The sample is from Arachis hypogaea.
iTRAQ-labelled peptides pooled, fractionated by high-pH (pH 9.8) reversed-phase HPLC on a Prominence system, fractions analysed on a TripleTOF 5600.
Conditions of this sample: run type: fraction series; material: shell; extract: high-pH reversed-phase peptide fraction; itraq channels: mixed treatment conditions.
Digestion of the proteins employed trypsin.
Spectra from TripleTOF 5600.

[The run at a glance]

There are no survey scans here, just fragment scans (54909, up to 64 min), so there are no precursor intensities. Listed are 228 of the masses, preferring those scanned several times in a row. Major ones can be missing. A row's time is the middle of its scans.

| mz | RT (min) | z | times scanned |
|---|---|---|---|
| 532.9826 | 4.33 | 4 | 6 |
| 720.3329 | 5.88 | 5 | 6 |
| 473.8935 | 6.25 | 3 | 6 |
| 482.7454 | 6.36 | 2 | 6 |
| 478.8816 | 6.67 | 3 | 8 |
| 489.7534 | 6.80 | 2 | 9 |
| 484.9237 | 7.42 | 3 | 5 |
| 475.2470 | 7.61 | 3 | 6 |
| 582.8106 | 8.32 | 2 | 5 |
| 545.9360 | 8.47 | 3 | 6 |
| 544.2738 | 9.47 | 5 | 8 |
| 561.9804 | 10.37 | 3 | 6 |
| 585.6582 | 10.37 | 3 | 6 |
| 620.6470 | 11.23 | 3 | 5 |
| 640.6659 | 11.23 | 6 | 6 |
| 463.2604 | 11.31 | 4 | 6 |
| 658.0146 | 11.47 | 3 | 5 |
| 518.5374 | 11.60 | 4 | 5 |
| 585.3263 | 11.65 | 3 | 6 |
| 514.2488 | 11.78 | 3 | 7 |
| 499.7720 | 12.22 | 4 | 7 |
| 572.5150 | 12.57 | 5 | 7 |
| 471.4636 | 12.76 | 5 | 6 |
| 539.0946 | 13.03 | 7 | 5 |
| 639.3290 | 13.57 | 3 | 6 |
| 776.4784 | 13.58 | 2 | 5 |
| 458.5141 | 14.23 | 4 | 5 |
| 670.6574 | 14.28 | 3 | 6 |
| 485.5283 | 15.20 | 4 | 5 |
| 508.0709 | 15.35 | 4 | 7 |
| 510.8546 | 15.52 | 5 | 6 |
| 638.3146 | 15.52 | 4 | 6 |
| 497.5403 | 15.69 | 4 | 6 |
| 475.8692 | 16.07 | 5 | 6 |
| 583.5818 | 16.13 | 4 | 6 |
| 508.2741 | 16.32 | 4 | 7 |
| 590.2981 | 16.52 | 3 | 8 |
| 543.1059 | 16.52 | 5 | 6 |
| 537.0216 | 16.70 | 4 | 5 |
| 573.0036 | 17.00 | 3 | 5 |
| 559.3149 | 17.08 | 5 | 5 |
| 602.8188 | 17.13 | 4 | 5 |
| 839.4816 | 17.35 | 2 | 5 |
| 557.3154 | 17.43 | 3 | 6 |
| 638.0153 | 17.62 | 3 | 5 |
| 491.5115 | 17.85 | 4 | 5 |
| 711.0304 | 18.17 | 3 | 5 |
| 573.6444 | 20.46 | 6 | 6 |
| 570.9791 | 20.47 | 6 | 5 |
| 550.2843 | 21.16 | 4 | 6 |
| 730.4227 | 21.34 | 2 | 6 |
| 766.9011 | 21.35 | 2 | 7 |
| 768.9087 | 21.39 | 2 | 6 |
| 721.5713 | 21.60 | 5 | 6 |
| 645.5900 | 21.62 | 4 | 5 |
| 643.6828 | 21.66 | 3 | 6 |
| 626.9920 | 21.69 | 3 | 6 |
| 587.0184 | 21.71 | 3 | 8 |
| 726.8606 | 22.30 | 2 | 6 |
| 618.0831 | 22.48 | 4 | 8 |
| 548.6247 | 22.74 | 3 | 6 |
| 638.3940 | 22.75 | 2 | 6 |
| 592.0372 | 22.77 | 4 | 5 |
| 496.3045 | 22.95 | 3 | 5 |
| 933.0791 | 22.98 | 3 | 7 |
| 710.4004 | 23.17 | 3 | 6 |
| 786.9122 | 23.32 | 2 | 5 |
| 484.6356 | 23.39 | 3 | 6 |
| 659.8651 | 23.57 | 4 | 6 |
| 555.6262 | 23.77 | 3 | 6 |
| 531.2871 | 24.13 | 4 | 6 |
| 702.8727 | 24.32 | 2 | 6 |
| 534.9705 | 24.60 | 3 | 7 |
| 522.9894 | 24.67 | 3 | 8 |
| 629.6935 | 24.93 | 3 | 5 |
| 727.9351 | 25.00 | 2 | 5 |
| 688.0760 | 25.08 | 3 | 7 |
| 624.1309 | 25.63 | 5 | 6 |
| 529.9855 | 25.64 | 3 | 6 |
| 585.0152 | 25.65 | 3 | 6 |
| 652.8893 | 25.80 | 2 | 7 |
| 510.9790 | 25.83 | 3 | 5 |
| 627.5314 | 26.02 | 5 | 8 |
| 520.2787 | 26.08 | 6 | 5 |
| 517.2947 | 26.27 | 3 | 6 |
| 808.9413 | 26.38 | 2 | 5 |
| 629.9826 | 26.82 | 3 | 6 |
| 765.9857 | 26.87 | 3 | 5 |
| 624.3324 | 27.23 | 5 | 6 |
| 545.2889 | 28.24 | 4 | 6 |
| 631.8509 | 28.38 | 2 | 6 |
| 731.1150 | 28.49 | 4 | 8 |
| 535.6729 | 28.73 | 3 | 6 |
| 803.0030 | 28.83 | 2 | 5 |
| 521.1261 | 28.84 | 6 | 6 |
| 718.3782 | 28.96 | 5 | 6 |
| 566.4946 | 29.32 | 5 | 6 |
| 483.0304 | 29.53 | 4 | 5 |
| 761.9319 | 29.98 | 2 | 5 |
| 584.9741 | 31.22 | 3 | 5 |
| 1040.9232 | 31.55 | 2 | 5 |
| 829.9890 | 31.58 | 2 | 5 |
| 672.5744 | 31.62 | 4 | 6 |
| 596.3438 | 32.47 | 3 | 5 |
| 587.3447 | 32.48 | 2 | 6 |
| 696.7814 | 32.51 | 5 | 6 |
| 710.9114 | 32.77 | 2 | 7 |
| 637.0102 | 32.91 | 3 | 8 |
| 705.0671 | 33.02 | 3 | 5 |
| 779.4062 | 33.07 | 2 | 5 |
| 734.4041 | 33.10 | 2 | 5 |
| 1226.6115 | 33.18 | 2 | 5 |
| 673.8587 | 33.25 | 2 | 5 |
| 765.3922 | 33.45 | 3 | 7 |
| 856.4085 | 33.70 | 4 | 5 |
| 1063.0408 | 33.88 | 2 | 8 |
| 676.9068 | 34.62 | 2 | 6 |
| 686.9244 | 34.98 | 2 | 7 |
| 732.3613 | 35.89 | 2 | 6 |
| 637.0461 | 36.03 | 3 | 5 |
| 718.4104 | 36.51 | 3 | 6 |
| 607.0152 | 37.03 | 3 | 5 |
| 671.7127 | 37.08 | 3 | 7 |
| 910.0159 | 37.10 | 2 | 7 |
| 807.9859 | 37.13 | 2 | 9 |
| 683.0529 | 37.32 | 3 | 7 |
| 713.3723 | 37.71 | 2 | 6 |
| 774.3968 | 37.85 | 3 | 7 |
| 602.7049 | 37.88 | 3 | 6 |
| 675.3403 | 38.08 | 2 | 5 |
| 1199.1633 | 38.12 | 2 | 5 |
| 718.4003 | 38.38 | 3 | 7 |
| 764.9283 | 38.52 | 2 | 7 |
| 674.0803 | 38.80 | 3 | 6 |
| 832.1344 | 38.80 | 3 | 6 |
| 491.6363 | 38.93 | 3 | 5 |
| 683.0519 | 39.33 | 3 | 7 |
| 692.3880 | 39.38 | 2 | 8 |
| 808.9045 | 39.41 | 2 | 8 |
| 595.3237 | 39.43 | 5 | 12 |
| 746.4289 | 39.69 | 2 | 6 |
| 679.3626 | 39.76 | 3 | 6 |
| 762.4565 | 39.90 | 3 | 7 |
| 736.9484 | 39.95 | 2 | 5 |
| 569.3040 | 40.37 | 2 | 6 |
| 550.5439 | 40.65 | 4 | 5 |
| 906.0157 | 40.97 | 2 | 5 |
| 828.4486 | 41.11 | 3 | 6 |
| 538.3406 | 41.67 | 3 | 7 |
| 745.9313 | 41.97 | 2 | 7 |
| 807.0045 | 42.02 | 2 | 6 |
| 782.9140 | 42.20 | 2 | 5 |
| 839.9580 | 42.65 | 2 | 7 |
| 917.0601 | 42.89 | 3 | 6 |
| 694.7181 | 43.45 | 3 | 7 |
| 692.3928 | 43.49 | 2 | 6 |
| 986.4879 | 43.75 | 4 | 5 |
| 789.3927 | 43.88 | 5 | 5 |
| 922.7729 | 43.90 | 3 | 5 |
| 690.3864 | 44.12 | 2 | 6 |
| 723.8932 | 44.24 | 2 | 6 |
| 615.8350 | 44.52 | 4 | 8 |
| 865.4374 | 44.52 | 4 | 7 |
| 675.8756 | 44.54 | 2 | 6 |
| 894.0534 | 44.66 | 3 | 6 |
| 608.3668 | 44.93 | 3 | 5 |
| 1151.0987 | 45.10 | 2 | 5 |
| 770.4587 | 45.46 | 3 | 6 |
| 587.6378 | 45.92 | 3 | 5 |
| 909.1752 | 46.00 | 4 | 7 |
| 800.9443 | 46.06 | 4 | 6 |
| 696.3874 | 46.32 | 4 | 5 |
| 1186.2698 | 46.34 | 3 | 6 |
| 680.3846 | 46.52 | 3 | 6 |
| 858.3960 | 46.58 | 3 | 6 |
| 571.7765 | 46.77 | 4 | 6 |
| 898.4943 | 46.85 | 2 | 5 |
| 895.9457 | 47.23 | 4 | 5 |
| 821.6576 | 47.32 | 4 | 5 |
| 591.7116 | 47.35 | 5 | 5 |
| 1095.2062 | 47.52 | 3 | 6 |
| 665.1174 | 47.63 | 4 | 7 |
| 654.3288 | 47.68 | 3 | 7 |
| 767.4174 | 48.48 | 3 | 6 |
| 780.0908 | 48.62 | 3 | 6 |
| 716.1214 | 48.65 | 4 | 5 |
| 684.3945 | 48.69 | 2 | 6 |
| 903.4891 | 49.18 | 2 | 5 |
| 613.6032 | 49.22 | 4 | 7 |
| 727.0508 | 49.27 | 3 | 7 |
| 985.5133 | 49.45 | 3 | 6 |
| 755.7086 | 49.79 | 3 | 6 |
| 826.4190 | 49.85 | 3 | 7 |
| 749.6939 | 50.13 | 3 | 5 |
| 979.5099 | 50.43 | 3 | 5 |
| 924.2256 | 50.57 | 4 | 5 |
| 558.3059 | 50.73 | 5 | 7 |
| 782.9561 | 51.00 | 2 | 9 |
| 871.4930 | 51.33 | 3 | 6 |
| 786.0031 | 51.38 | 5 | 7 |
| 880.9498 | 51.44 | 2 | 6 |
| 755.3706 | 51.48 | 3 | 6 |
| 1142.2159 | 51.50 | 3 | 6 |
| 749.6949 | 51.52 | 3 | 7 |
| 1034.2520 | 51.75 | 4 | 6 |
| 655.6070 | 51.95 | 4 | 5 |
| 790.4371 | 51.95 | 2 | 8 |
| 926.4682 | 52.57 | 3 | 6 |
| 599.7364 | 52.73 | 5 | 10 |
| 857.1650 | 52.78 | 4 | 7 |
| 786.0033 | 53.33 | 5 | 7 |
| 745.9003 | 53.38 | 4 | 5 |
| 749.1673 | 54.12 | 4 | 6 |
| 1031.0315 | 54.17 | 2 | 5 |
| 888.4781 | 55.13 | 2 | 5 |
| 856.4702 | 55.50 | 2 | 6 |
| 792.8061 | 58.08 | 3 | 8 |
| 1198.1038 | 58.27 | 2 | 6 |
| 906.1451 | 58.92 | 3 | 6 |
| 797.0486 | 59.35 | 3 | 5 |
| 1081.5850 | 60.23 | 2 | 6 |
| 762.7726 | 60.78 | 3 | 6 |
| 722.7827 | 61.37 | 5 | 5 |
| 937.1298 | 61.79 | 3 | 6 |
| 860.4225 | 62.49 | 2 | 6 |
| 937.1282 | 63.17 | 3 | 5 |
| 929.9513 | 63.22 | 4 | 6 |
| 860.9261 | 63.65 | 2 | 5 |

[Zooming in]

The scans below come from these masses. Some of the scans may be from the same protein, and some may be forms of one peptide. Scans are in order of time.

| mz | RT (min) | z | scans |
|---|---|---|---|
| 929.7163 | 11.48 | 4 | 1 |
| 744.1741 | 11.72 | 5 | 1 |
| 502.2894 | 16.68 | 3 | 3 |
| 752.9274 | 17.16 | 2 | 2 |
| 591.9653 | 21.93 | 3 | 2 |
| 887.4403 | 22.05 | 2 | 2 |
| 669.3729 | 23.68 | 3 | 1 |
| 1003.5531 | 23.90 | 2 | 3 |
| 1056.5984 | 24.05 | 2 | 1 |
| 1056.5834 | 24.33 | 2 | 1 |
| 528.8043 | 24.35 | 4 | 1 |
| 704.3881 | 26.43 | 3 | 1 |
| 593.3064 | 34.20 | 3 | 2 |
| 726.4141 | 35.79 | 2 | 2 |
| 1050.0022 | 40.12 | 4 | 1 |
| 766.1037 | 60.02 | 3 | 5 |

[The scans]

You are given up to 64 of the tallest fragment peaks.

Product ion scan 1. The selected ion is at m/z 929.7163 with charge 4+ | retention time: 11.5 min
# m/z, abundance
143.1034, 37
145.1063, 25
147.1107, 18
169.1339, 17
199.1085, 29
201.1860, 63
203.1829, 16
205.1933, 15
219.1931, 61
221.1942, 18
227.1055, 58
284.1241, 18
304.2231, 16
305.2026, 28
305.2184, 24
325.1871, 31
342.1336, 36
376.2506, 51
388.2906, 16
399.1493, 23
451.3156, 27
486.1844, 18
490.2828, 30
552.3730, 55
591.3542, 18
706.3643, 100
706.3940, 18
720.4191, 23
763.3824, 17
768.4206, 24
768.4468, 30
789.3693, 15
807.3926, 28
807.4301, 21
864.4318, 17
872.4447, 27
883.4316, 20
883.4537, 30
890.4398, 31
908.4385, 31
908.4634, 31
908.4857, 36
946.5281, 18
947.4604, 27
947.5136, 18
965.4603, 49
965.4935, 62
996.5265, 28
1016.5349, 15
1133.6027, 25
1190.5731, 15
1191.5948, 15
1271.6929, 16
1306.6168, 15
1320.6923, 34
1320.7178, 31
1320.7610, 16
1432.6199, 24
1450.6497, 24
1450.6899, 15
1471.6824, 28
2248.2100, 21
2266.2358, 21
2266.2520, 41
Rank 1: [iTRAQ8plex]-ANTDTTGPEN[Deamidated]GSPETGEK[iTRAQ8plex]PVQIDTDTK[iTRAQ8plex] (prob. 0.90)
From: Uncharacterized protein (Ahy_A09g046565, A0A445BQ62)
Fragment ions: 451.3156 is y1+, 552.3730 is y2+, 768.4468 is y4+, 883.4537 is y5+, 1320.7178 is y9+, 2266.2358 is y15+, 1133.6027 is y15++, 376.2506 is b1+, 706.3643 is b4+, 807.4301 is b5+, 908.4634 is b6+, 965.4935 is b7+, 1191.5948 is b9+, 1306.6168 is b10+, 1450.6497 is b12+, 2248.2100 is y15-H2O+, 890.4398 is b6-H2O+, 947.4604 is b7-H2O+, 284.1241 is int GPE, 325.1871 is int PVQ, 399.1493 is int GPEN[Deamidated], 486.1844 is int PEN[Deamidated]GS, 720.4191 is int TGEK[iTRAQ8plex]

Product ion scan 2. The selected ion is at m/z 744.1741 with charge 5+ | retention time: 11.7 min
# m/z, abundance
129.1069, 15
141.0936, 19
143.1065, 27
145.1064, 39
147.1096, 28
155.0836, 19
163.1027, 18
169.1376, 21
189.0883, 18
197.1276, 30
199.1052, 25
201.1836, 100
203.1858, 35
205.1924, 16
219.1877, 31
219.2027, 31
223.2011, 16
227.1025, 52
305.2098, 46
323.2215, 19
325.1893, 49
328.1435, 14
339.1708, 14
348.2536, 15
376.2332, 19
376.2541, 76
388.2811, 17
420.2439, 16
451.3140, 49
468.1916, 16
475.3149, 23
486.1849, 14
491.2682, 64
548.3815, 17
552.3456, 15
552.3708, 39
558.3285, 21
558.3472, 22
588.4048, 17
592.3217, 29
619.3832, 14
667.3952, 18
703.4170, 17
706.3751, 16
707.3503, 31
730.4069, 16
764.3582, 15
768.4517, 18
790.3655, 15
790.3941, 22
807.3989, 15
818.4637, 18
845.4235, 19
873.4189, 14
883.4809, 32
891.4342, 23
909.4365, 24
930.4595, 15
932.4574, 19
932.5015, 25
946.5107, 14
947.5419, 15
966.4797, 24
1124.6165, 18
Compared with scan 1, this peptide measures about 1.00 Da heavier. Recurring here: that scan's b1+, y1+, y2+ and y4+. Moved by the same mass: that scan's b4+ to 707.3503, b7+ to 966.4797.
Rank 1: [iTRAQ8plex]-AN[Deamidated]TDTTGPEN[Deamidated]GSPETGEK[iTRAQ8plex]PVQIDTDTK[iTRAQ8plex] (prob. 0.60) / [iTRAQ8plex]-AN[Deamidated]TDTTGPENGSPETGEK[iTRAQ8plex]PVQIDTDTK[iTRAQ8plex] selected as M+1 (prob. 0.25)
From: Uncharacterized protein (Ahy_A09g046565, A0A445BQ62)
Fragment ions for the leading candidate: 451.3140 is y1+, 552.3708 is y2+, 667.3952 is y3+, 768.4517 is y4+, 883.4809 is y5+, 1124.6165 is y7+, 376.2541 is b1+, 491.2682 is b2+, 592.3217 is b3+, 707.3503 is b4+, 909.4365 is b6+, 966.4797 is b7+, 325.1893 is y3-H2O++, 790.3941 is b5-H2O+, 891.4342 is b6-H2O+, 348.2536 is a1+, 486.1849 is int PEN[Deamidated]GS

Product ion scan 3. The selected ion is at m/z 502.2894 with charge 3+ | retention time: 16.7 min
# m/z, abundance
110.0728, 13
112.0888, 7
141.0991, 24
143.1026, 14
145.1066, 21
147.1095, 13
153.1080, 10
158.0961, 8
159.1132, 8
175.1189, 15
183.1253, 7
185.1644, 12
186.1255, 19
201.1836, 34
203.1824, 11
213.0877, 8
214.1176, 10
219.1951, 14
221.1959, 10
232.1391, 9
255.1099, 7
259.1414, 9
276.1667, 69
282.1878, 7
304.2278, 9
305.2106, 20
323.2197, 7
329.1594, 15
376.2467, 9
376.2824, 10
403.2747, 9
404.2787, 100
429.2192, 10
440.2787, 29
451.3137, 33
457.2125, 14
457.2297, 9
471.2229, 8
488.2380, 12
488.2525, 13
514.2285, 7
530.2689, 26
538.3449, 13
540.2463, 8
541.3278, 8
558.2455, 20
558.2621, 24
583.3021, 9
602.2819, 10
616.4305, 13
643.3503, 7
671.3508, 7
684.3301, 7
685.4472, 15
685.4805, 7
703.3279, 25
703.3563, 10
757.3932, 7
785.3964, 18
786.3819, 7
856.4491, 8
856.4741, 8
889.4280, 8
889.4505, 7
Rank 1: [iTRAQ8plex]-VVLSVTNPDTR (prob. 0.99)
From: ERBB-3 BINDING PROTEIN 1 (Ahy_B04g071034, A0A444ZJQ9)
Fragment ions: 175.1189 is y1+, 276.1667 is y2+, 488.2525 is y4+, 602.2819 is y5+, 703.3279 is y6+, 889.4280 is y8+, 404.2787 is b1+, 616.4305 is b3+, 259.1414 is y2-NH3+, 471.2229 is y4-NH3+, 685.4472 is b4-H2O+, 376.2824 is a1+, 305.2106 is cleaved tag

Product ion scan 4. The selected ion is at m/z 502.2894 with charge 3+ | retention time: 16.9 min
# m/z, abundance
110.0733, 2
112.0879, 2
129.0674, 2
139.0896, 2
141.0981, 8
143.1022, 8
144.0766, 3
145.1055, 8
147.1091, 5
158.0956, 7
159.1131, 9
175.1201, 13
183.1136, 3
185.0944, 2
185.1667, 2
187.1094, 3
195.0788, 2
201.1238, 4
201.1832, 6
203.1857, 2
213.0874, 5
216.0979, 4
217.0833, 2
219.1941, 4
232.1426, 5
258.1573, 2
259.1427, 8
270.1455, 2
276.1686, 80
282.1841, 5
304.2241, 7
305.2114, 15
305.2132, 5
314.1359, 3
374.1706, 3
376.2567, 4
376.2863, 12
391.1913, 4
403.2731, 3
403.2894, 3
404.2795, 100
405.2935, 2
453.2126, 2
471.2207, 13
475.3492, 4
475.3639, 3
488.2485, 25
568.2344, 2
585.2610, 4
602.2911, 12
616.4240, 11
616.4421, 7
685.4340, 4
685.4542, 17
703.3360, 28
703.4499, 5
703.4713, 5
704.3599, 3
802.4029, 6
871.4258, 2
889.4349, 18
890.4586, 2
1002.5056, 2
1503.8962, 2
Same precursor as scan 3 and at about the same time. Shared peaks include that scan's b1+, b3+, y1+, y2+, y4+, y5+, y6+ and y8+.
Rank 1: [iTRAQ8plex]-VVLSVTNPDTR (prob. 0.99)
From: ERBB-3 BINDING PROTEIN 1 (Ahy_B04g071034, A0A444ZJQ9)
Fragment ions: 175.1201 is y1+, 276.1686 is y2+, 391.1913 is y3+, 488.2485 is y4+, 602.2911 is y5+, 703.3360 is y6+, 802.4029 is y7+, 889.4349 is y8+, 1002.5056 is y9+, 404.2795 is b1+, 616.4421 is b3+, 703.4713 is b4+, 258.1573 is y2-H2O+, 259.1427 is y2-NH3+, 374.1706 is y3-NH3+, 471.2207 is y4-NH3+, 585.2610 is y5-NH3+, 871.4258 is y8-H2O+, 685.4542 is b4-H2O+, 376.2863 is a1+, 475.3492 is a2+, 159.1131 is int SV-CO, 183.1136 is int LS-H2O, 187.1094 is int SV, 201.1238 is int LS, 213.0874 is int PD, 216.0979 is int TN, 217.0833 is int DT, 314.1359 is int PDT, 112.0879 is R-NH3 immonium, 305.2132 is cleaved tag

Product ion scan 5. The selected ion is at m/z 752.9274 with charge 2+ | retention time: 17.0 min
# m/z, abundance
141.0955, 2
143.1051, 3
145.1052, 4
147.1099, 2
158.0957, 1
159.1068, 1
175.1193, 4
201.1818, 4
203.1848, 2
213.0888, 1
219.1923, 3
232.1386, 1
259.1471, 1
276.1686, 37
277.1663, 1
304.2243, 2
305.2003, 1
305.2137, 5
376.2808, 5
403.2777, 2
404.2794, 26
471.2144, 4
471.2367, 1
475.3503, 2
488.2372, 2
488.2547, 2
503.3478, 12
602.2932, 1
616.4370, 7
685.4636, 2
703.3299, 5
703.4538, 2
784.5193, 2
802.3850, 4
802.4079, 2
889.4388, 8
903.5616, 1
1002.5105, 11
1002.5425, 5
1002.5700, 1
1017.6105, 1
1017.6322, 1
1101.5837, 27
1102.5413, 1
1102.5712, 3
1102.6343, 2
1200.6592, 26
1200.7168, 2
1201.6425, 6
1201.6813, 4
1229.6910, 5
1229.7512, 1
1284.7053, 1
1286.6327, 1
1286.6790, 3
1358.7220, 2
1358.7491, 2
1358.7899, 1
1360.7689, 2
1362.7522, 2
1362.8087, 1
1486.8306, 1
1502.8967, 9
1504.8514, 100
The same neutral mass as scan 3, at another charge and at about the same time. The peaks in common include scan 3's b1+, b3+, y1+, y2+, y4+, y5+, y6+ and y8+.
Rank 1: [iTRAQ8plex]-VVLSVTNPDTR (prob. 0.99)
From: ERBB-3 BINDING PROTEIN 1 (Ahy_B04g071034, A0A444ZJQ9)
Fragment ions: 175.1193 is y1+, 276.1686 is y2+, 488.2547 is y4+, 602.2932 is y5+, 703.3299 is y6+, 802.4079 is y7+, 889.4388 is y8+, 1002.5105 is y9+, 1101.5837 is y10+, 404.2794 is b1+, 503.3478 is b2+, 616.4370 is b3+, 703.4538 is b4+, 1017.6322 is b7+, 1229.6910 is b9+, 471.2144 is y4-NH3+, 685.4636 is b4-H2O+, 784.5193 is b5-H2O+, 376.2808 is a1+, 475.3503 is a2+, 213.0888 is int PD, 305.2137 is cleaved tag

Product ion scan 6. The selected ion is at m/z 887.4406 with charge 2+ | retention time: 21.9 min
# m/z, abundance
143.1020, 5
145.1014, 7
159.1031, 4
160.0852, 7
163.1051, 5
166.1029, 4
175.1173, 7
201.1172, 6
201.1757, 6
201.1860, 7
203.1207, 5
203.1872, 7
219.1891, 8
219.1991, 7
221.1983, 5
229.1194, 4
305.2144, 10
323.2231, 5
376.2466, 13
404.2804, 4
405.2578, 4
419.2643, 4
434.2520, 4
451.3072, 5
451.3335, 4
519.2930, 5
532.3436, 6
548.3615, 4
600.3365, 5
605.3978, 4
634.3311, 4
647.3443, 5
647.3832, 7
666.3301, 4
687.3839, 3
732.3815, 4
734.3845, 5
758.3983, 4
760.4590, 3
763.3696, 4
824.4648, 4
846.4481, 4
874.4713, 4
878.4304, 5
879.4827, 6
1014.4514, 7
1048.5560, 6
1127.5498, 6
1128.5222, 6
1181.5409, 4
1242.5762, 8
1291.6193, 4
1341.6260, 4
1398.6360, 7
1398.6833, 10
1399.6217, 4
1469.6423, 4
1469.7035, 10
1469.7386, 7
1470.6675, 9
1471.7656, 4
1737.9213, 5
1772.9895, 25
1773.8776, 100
Rank 1: [iTRAQ8plex]-AGVDINC[Carbamidomethyl]GTYMLR (prob. 0.99)
From: Fibronectin type III-like domain-containing protein (Ahy_Scaffold1g107458, A0A444WVU0)
Fragment ions: 175.1173 is y1+, 1014.4514 is y8+, 1127.5498 is y9+, 1242.5762 is y10+, 1341.6260 is y11+, 1398.6360 is y12+, 376.2466 is b1+, 532.3436 is b3+, 760.4590 is b5+, 666.3301 is y5-NH3+, 1469.6423 is b11-NH3+, 878.4304 is prec-H2O++, 305.2144 is cleaved tag

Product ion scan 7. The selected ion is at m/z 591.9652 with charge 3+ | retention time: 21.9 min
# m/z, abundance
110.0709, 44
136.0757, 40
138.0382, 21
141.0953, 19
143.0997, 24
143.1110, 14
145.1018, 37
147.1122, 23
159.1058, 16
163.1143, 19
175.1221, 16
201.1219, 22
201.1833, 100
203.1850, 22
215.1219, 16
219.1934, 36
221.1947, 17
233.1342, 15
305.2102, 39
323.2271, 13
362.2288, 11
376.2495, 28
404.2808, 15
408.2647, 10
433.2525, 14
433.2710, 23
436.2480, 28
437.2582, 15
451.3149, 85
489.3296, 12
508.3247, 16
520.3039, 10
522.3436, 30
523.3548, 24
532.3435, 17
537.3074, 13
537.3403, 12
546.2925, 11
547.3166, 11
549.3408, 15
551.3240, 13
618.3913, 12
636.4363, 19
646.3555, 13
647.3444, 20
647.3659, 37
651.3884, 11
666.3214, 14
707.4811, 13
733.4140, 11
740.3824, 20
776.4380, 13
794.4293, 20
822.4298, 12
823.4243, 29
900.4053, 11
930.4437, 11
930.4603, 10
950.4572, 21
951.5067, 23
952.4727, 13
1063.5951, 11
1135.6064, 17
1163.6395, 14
Rank 1: [iTRAQ8plex]-AGVDINC[Carbamidomethyl]GTYMLR (prob. 0.99)
From: Fibronectin type III-like domain-containing protein (Ahy_Scaffold1g107458, A0A444WVU0)
Fragment ions: 740.3824 is y6+, 900.4053 is y7+, 376.2495 is b1+, 433.2710 is b2+, 532.3435 is b3+, 647.3659 is b4+, 666.3214 is y5-NH3+, 136.0757 is Y immonium, 305.2102 is cleaved tag

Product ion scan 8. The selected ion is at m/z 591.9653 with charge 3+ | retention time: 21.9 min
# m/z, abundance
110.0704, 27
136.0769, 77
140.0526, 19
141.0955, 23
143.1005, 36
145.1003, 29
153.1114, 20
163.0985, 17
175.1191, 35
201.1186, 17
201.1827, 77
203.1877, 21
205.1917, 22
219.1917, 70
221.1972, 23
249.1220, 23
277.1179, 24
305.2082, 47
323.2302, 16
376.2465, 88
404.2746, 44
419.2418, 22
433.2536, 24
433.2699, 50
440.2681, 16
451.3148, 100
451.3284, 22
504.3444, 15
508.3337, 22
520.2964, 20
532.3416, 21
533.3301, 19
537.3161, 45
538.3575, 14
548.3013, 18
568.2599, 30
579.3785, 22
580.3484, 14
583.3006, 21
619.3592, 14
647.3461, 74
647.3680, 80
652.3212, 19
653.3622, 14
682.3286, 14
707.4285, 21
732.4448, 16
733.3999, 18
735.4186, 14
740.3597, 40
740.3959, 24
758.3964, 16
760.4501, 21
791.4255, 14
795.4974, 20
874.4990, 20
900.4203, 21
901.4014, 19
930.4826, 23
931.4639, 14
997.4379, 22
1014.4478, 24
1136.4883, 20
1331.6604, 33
The same precursor as scan 7 and at about the same time. Shared peaks include scan 7's b1+, b2+, b3+, b4+ and y7+.
Rank 1: [iTRAQ8plex]-AGVDINC[Carbamidomethyl]GTYMLR (prob. 0.99)
From: Fibronectin type III-like domain-containing protein (Ahy_Scaffold1g107458, A0A444WVU0)
Fragment ions: 175.1191 is y1+, 419.2418 is y3+, 900.4203 is y7+, 1014.4478 is y8+, 376.2465 is b1+, 433.2699 is b2+, 532.3416 is b3+, 647.3680 is b4+, 760.4501 is b5+, 874.4990 is b6+, 997.4379 is y8-NH3+, 504.3444 is a3+, 136.0769 is Y immonium

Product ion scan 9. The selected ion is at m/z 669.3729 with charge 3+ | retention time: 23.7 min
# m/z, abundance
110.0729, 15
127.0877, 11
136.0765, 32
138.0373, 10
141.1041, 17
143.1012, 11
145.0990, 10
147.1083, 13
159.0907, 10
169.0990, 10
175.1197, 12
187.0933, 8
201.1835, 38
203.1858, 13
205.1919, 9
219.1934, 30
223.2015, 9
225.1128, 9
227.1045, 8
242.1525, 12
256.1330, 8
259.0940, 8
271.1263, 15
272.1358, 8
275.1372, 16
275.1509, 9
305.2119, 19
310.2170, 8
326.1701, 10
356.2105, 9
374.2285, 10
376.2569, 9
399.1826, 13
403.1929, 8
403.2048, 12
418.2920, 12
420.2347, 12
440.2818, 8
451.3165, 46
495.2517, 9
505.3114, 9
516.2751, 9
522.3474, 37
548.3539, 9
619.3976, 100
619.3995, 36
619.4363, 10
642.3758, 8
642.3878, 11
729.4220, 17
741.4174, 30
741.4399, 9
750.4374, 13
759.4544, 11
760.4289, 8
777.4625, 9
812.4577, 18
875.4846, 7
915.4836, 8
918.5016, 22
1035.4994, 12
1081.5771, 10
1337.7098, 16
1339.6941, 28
Rank 1: [iTRAQ8plex]-STVGTPAYIAPEVLQR (prob. 0.90)
From: non-specific serine/threonine protein kinase (Ahy_A04g021413, A0A445DKN7)
Fragment ions: 175.1197 is y1+, 741.4174 is y6+, 812.4577 is y7+, 750.4374 is b5+, 918.5016 is b7+, 1081.5771 is b8+, 136.0765 is Y immonium, 305.2119 is cleaved tag

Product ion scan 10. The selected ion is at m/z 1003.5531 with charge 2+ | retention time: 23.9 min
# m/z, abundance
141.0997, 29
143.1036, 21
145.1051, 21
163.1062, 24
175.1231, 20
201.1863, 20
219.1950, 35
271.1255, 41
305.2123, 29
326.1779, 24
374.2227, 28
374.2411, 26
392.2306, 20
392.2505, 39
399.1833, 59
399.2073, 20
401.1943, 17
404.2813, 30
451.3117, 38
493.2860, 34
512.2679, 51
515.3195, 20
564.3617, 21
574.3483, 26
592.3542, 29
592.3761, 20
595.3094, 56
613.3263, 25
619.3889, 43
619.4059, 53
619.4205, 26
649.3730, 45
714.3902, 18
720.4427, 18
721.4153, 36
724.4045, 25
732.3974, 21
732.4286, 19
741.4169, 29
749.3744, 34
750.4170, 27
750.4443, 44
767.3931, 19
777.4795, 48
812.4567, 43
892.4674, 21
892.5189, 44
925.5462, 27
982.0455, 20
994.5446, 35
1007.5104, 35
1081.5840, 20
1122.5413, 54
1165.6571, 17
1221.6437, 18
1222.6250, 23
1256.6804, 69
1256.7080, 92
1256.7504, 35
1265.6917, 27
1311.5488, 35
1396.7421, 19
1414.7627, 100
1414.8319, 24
The same neutral mass as scan 9, in a different charge state and at about the same time. Shared peaks include scan 9's b8+, y6+ and y7+.
Rank 1: [iTRAQ8plex]-STVGTPAYIAPEVLQR (prob. 0.99)
From: non-specific serine/threonine protein kinase (Ahy_A04g021413, A0A445DKN7)
Fragment ions: 515.3195 is y4+, 741.4169 is y6+, 812.4567 is y7+, 925.5462 is y8+, 1256.7080 is y11+, 1414.7627 is y13+, 392.2505 is b1+, 493.2860 is b2+, 592.3542 is b3+, 649.3730 is b4+, 750.4170 is b5+, 1081.5840 is b8+, 1265.6917 is b10+, 724.4045 is y6-NH3+, 1396.7421 is y13-H2O+, 574.3483 is b3-H2O+, 732.4286 is b5-H2O+, 564.3617 is a3+, 994.5446 is prec-H2O++, 613.3263 is int PAYIAP, 305.2123 is cleaved tag

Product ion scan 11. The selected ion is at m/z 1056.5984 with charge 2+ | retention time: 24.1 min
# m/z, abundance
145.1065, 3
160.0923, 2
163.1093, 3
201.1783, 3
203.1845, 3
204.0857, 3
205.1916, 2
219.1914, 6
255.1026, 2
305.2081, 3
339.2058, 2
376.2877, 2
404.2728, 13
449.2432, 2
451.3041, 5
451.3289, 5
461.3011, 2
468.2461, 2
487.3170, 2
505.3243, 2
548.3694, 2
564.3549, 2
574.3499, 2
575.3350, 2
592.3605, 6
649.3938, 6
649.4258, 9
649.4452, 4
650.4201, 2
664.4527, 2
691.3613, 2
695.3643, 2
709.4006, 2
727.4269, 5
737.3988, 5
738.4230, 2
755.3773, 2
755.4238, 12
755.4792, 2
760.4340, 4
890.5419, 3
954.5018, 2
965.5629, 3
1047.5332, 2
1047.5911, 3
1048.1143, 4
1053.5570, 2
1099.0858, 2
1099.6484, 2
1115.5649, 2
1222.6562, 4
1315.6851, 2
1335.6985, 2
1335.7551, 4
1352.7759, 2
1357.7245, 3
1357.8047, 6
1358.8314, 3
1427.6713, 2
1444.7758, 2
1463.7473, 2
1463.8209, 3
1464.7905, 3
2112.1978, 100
Rank 1: [iTRAQ8plex]-VTSYPLQELQPTK[iTRAQ8plex] (prob. 0.98)
From: ERBB-3 BINDING PROTEIN 1 (Ahy_B04g071034, A0A444ZJQ9)
Fragment ions: 649.4258 is y3+, 1357.8047 is y9+, 505.3243 is b2+, 592.3605 is b3+, 755.4238 is b4+, 965.5629 is b6+, 1222.6562 is b8+, 1335.7551 is b9+, 1463.8209 is b10+, 487.3170 is b2-H2O+, 574.3499 is b3-H2O+, 737.3988 is b4-H2O+, 376.2877 is a1+, 564.3549 is a3+, 727.4269 is a4+, 1047.5911 is prec-H2O++, 1048.1143 is prec-NH3++, 339.2058 is int PLQ, 468.2461 is int PLQE

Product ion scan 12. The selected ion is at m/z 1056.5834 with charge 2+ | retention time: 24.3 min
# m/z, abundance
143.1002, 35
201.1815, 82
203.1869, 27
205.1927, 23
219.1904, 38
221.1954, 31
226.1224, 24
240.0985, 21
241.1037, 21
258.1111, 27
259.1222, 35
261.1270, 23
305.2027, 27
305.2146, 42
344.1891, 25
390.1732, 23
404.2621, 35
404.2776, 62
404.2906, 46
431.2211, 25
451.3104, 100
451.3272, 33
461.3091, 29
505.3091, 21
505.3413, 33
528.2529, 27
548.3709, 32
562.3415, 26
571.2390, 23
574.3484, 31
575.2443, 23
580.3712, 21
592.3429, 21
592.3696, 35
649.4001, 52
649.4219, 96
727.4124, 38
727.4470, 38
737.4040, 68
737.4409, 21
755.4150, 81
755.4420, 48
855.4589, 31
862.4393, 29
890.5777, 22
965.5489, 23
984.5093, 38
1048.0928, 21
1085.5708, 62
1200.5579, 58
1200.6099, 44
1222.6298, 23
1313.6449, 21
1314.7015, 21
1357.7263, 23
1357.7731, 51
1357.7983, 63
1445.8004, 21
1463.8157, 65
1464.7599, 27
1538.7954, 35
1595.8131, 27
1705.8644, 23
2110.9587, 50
Same precursor as scan 11 and at about the same time. Recurring here: that scan's b3+, b4+, b6+, b10+, y3+ and y9+.
Rank 1: [iTRAQ8plex]-VTSYPLQELQPTK[iTRAQ8plex] (prob. 0.90)
From: ERBB-3 BINDING PROTEIN 1 (Ahy_B04g071034, A0A444ZJQ9)
Fragment ions: 451.3104 is y1+, 649.4219 is y3+, 890.5777 is y5+, 1357.7983 is y9+, 404.2776 is b1+, 592.3696 is b3+, 755.4150 is b4+, 965.5489 is b6+, 1463.8157 is b10+, 574.3484 is b3-H2O+, 737.4040 is b4-H2O+, 1445.8004 is b10-H2O+, 1048.0928 is prec-NH3++, 305.2146 is cleaved tag

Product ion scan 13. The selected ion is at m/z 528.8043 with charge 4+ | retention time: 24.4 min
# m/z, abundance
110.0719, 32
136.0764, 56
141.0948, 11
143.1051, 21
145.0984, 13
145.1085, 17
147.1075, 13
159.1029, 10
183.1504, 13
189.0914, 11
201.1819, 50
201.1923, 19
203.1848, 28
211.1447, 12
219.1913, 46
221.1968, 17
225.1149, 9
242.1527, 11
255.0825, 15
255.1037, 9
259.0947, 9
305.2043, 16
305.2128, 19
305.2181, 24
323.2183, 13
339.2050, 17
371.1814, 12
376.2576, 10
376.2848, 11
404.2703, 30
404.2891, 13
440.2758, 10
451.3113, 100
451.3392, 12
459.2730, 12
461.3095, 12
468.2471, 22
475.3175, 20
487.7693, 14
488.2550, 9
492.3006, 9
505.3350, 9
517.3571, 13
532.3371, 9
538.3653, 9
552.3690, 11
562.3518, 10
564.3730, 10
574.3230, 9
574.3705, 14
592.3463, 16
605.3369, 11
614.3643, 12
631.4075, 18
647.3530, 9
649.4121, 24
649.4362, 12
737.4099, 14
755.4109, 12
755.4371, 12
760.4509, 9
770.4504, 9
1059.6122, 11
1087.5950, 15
The same neutral mass as scan 11, in a different charge state and at about the same time. The peaks in common include scan 11's b2+, b4+ and y3+.
Rank 1: [iTRAQ8plex]-VTSYPLQELQPTK[iTRAQ8plex] (prob. 0.98)
From: ERBB-3 BINDING PROTEIN 1 (Ahy_B04g071034, A0A444ZJQ9)
Fragment ions: 451.3113 is y1+, 552.3690 is y2+, 649.4121 is y3+, 404.2891 is b1+, 505.3350 is b2+, 755.4371 is b4+, 631.4075 is y3-H2O+, 760.4509 is y4-NH3+, 737.4099 is b4-H2O+, 376.2848 is a1+, 564.3730 is a3+, 339.2050 is int PLQ, 468.2471 is int PLQE, 136.0764 is Y immonium, 305.2128 is cleaved tag

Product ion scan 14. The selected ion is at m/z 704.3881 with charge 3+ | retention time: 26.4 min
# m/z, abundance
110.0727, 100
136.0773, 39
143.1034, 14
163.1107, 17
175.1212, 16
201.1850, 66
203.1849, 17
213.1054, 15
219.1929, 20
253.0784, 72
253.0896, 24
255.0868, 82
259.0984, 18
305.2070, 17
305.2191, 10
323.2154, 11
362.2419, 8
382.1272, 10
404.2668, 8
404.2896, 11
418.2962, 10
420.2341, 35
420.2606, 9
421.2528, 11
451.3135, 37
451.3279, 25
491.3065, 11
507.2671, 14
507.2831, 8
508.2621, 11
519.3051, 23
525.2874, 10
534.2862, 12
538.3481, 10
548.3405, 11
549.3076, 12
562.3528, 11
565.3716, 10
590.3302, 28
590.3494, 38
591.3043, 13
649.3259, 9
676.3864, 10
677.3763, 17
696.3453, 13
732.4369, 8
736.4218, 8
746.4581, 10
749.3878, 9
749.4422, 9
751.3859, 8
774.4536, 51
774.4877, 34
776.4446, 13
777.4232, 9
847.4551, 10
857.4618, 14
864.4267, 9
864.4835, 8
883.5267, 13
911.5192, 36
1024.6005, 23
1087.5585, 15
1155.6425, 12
Rank 1: [iTRAQ8plex]-DVALAHIMVYENK[iTRAQ8plex] (prob. 0.99)
From: NAD-dependent epimerase/dehydratase domain-containing protein (Ahy_A07g032501, A0A445C727)
Fragment ions: 451.3135 is y1+, 565.3716 is y2+, 857.4618 is y4+, 1087.5585 is y6+, 420.2341 is b1+, 519.3051 is b2+, 590.3494 is b3+, 774.4536 is b5+, 911.5192 is b6+, 1024.6005 is b7+, 1155.6425 is b8+, 548.3405 is y2-NH3+, 676.3864 is y3-H2O+, 677.3763 is y3-NH3+, 491.3065 is a2+, 562.3528 is a3+, 883.5267 is a6+, 110.0727 is H immonium, 136.0773 is Y immonium

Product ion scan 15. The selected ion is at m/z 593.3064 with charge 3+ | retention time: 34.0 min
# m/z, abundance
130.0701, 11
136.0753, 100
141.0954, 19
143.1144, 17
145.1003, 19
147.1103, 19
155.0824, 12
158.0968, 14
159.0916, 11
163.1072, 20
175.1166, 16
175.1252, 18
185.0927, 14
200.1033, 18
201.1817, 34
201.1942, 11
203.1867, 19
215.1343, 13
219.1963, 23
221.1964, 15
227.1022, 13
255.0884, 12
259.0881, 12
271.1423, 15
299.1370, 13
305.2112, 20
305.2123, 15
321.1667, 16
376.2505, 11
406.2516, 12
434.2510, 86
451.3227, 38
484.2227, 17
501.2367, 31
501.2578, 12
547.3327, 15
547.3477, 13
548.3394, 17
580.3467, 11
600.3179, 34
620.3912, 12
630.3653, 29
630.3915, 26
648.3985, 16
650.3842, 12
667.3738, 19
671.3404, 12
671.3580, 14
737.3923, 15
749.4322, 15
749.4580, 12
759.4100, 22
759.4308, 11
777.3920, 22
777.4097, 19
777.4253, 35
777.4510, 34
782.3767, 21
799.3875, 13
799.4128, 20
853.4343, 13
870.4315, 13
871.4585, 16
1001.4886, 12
Rank 1: [iTRAQ8plex]-ELTEMAQAVYYR (prob. 0.99)
From: non-specific serine/threonine protein kinase (Ahy_A04g021413, A0A445DKN7)
Fragment ions: 175.1166 is y1+, 501.2367 is y3+, 600.3179 is y4+, 671.3580 is y5+, 799.4128 is y6+, 870.4315 is y7+, 1001.4886 is y8+, 434.2510 is b1+, 547.3327 is b2+, 648.3985 is b3+, 777.4253 is b4+, 484.2227 is y3-NH3+, 782.3767 is y6-NH3+, 853.4343 is y7-NH3+, 630.3653 is b3-H2O+, 759.4100 is b4-H2O+, 406.2516 is a1+, 620.3912 is a3+, 749.4322 is a4+, 136.0753 is Y immonium, 305.2112 is cleaved tag

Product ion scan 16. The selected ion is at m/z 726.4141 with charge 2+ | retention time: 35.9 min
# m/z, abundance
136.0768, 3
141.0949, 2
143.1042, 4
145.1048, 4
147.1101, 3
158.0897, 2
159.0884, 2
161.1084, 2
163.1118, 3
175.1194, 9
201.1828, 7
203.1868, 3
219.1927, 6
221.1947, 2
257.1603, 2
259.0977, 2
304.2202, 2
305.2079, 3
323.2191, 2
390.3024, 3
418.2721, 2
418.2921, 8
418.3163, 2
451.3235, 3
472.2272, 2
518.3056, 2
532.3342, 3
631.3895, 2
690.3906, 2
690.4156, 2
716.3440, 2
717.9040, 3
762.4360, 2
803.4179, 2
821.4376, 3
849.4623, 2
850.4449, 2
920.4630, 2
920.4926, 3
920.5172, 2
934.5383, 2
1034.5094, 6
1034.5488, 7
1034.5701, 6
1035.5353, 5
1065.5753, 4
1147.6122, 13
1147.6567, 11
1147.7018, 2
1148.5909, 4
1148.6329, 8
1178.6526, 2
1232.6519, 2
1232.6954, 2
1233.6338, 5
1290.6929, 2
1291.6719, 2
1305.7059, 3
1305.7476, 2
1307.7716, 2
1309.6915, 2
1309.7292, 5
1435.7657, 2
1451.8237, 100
Rank 1: [iTRAQ8plex]-LNASMIMLVR (prob. 0.99)
From: NAD-dependent epimerase/dehydratase domain-containing protein (Ahy_A07g032501, A0A445C727)
Fragment ions: 175.1194 is y1+, 518.3056 is y4+, 631.3895 is y5+, 762.4360 is y6+, 849.4623 is y7+, 920.5172 is y8+, 1034.5488 is y9+, 418.2921 is b1+, 532.3342 is b2+, 690.4156 is b4+, 821.4376 is b5+, 934.5383 is b6+, 1065.5753 is b7+, 1178.6526 is b8+, 158.0897 is y1-NH3+, 257.1603 is y2-NH3+, 390.3024 is a1+, 717.9040 is prec-NH3++

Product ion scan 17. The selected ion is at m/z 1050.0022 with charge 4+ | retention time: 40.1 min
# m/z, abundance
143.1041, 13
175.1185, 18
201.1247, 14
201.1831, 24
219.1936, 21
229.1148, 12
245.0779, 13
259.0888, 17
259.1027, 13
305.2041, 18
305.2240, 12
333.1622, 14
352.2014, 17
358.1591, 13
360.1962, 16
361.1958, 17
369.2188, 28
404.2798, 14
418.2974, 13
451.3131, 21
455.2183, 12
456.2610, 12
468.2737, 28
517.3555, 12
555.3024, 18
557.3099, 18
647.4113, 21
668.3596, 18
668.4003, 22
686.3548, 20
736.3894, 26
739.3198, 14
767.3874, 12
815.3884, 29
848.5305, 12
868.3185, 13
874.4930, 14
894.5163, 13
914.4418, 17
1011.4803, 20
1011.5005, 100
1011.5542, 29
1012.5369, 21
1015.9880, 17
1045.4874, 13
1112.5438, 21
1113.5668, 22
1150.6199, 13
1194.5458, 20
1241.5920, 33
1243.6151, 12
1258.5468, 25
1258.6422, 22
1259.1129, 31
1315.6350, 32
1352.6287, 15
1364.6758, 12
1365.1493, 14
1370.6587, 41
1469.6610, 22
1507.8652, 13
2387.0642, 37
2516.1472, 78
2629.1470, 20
Rank 1: [iTRAQ8plex]-YSLPEQQEQQLHEDLEDEIVVEETPVEETSPPR (prob. 0.99)
From: G3BP-like protein (Ahy_A06g027802, A0A445CPT4)
Fragment ions: 175.1185 is y1+, 369.2188 is y3+, 456.2610 is y4+, 557.3099 is y5+, 686.3548 is y6+, 815.3884 is y7+, 914.4418 is y8+, 1011.5005 is y9+, 1112.5438 is y10+, 1241.5920 is y11+, 1370.6587 is y12+, 468.2737 is b1+, 555.3024 is b2+, 668.4003 is b3+, 1150.6199 is b7+, 2516.1472 is b18+, 1364.6758 is b20++, 352.2014 is y3-NH3+, 1352.6287 is y12-H2O+, 201.1247 is int SL, 245.0779 is int ED, 358.1591 is int EDL

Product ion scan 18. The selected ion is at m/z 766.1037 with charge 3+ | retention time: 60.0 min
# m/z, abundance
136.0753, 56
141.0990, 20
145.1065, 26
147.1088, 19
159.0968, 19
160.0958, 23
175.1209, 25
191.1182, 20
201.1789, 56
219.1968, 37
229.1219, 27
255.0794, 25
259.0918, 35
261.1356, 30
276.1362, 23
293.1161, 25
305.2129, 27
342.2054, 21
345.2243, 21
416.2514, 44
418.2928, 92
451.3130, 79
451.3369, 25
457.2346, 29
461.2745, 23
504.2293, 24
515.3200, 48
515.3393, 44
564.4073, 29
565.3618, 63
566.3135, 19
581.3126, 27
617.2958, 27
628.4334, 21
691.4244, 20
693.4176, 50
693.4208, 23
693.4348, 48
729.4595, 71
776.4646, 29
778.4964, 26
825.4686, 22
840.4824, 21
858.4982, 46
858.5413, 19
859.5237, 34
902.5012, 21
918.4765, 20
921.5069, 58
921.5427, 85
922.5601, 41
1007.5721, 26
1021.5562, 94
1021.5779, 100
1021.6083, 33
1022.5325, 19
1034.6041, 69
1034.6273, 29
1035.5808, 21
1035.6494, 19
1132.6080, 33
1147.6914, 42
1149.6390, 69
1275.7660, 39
Rank 1: [iTRAQ8plex]-LFQIDLLQYETIVAAVR (prob. 0.99)
From: NAD-dependent epimerase/dehydratase domain-containing protein (Ahy_A07g032501, A0A445C727)
Fragment ions: 175.1209 is y1+, 345.2243 is y3+, 515.3393 is y5+, 729.4595 is y7+, 858.4982 is y8+, 1021.5779 is y9+, 1149.6390 is y10+, 418.2928 is b1+, 565.3618 is b2+, 693.4208 is b3+, 921.5427 is b5+, 1034.6273 is b6+, 1147.6914 is b7+, 1275.7660 is b8+, 840.4824 is y8-H2O+, 1132.6080 is y10-NH3+, 566.3135 is y10-H2O++, 342.2054 is int IDL, 136.0753 is Y immonium, 305.2129 is cleaved tag

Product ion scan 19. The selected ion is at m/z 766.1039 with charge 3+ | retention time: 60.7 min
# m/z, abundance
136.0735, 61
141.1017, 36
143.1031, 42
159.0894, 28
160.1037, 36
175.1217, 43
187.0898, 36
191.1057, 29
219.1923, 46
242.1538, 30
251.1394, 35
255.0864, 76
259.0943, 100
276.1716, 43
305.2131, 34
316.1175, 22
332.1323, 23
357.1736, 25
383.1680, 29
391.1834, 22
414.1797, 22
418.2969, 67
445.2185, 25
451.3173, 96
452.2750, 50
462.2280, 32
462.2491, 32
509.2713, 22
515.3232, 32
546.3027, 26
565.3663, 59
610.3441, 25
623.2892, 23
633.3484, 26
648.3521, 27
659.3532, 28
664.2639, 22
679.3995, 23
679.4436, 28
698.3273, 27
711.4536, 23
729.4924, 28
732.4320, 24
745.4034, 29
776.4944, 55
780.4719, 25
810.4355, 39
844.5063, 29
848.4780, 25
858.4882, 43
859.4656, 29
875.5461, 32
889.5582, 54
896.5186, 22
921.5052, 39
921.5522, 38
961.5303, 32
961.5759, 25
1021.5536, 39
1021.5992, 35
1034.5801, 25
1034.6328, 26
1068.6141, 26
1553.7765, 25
The same precursor as scan 18. Shared peaks include that scan's b1+, b2+, b5+, b6+, y1+ and y8+.
Rank 1: [iTRAQ8plex]-LFQIDLLQYETIVAAVR (prob. 0.99)
From: NAD-dependent epimerase/dehydratase domain-containing protein (Ahy_A07g032501, A0A445C727)
Fragment ions: 175.1217 is y1+, 515.3232 is y5+, 858.4882 is y8+, 1021.5536 is y9+, 418.2969 is b1+, 565.3663 is b2+, 921.5522 is b5+, 1034.6328 is b6+, 711.4536 is y7-H2O+, 679.3995 is y12-H2O++, 136.0735 is Y immonium, 305.2131 is cleaved tag

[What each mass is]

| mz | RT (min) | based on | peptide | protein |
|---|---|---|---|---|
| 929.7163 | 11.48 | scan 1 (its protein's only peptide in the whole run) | [iTRAQ8plex]-ANTDTTGPEN[Deamidated]GSPETGEK[iTRAQ8plex]PVQIDTDTK[iTRAQ8plex] | Uncharacterized protein (A0A445BQ62) (rests on one peptide) |
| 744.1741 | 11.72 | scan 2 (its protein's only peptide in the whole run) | [iTRAQ8plex]-AN[Deamidated]TDTTGPEN[Deamidated]GSPETGEK[iTRAQ8plex]PVQIDTDTK[iTRAQ8plex] (uncertain) | Uncharacterized protein (A0A445BQ62) (rests on one peptide) |
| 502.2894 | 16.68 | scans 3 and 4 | [iTRAQ8plex]-VVLSVTNPDTR | ERBB-3 BINDING PROTEIN 1 (A0A444ZJQ9) |
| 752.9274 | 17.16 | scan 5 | [iTRAQ8plex]-VVLSVTNPDTR | ERBB-3 BINDING PROTEIN 1 (A0A444ZJQ9) |
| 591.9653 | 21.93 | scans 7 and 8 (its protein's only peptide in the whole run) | [iTRAQ8plex]-AGVDINC[Carbamidomethyl]GTYMLR | Fibronectin type III-like domain-containing protein (A0A444WVU0) (rests on one peptide) |
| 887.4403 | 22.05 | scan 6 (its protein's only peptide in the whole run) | [iTRAQ8plex]-AGVDINC[Carbamidomethyl]GTYMLR | Fibronectin type III-like domain-containing protein (A0A444WVU0) (rests on one peptide) |
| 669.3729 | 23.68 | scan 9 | [iTRAQ8plex]-STVGTPAYIAPEVLQR | non-specific serine/threonine protein kinase (A0A445DKN7) |
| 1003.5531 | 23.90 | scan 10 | [iTRAQ8plex]-STVGTPAYIAPEVLQR | non-specific serine/threonine protein kinase (A0A445DKN7) |
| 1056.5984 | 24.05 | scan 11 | [iTRAQ8plex]-VTSYPLQELQPTK[iTRAQ8plex] | ERBB-3 BINDING PROTEIN 1 (A0A444ZJQ9) |
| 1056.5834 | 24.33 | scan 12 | [iTRAQ8plex]-VTSYPLQELQPTK[iTRAQ8plex] | ERBB-3 BINDING PROTEIN 1 (A0A444ZJQ9) |
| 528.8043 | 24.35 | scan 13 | [iTRAQ8plex]-VTSYPLQELQPTK[iTRAQ8plex] | ERBB-3 BINDING PROTEIN 1 (A0A444ZJQ9) |
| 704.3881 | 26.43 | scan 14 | [iTRAQ8plex]-DVALAHIMVYENK[iTRAQ8plex] | NAD-dependent epimerase/dehydratase domain-containing protein (A0A445C727) |
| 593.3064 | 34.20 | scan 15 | [iTRAQ8plex]-ELTEMAQAVYYR | non-specific serine/threonine protein kinase (A0A445DKN7) |
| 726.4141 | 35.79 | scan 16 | [iTRAQ8plex]-LNASMIMLVR | NAD-dependent epimerase/dehydratase domain-containing protein (A0A445C727) |
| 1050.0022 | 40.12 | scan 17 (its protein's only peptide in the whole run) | [iTRAQ8plex]-YSLPEQQEQQLHEDLEDEIVVEETPVEETSPPR | G3BP-like protein (A0A445CPT4) (rests on one peptide) |
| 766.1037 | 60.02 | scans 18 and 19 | [iTRAQ8plex]-LFQIDLLQYETIVAAVR | NAD-dependent epimerase/dehydratase domain-containing protein (A0A445C727) |

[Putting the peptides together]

- Scans 3, 4, 5, 11, 12 and 13: 2 peptides of ERBB-3 BINDING PROTEIN 1 (Ahy_B04g071034, A0A444ZJQ9). These scans cover residues 198-208 and 329-341 of its 391 residues.
- Scans 9, 10 and 15: 2 peptides of non-specific serine/threonine protein kinase (Ahy_A04g021413, A0A445DKN7). These scans cover residues 99-114 and 225-236 of its 308 residues.
- Scans 14, 16, 18 and 19: 3 peptides of NAD-dependent epimerase/dehydratase domain-containing protein (Ahy_A07g032501, A0A445C727). These scans cover residues 59-75, 183-192 and 213-225 of its 305 residues.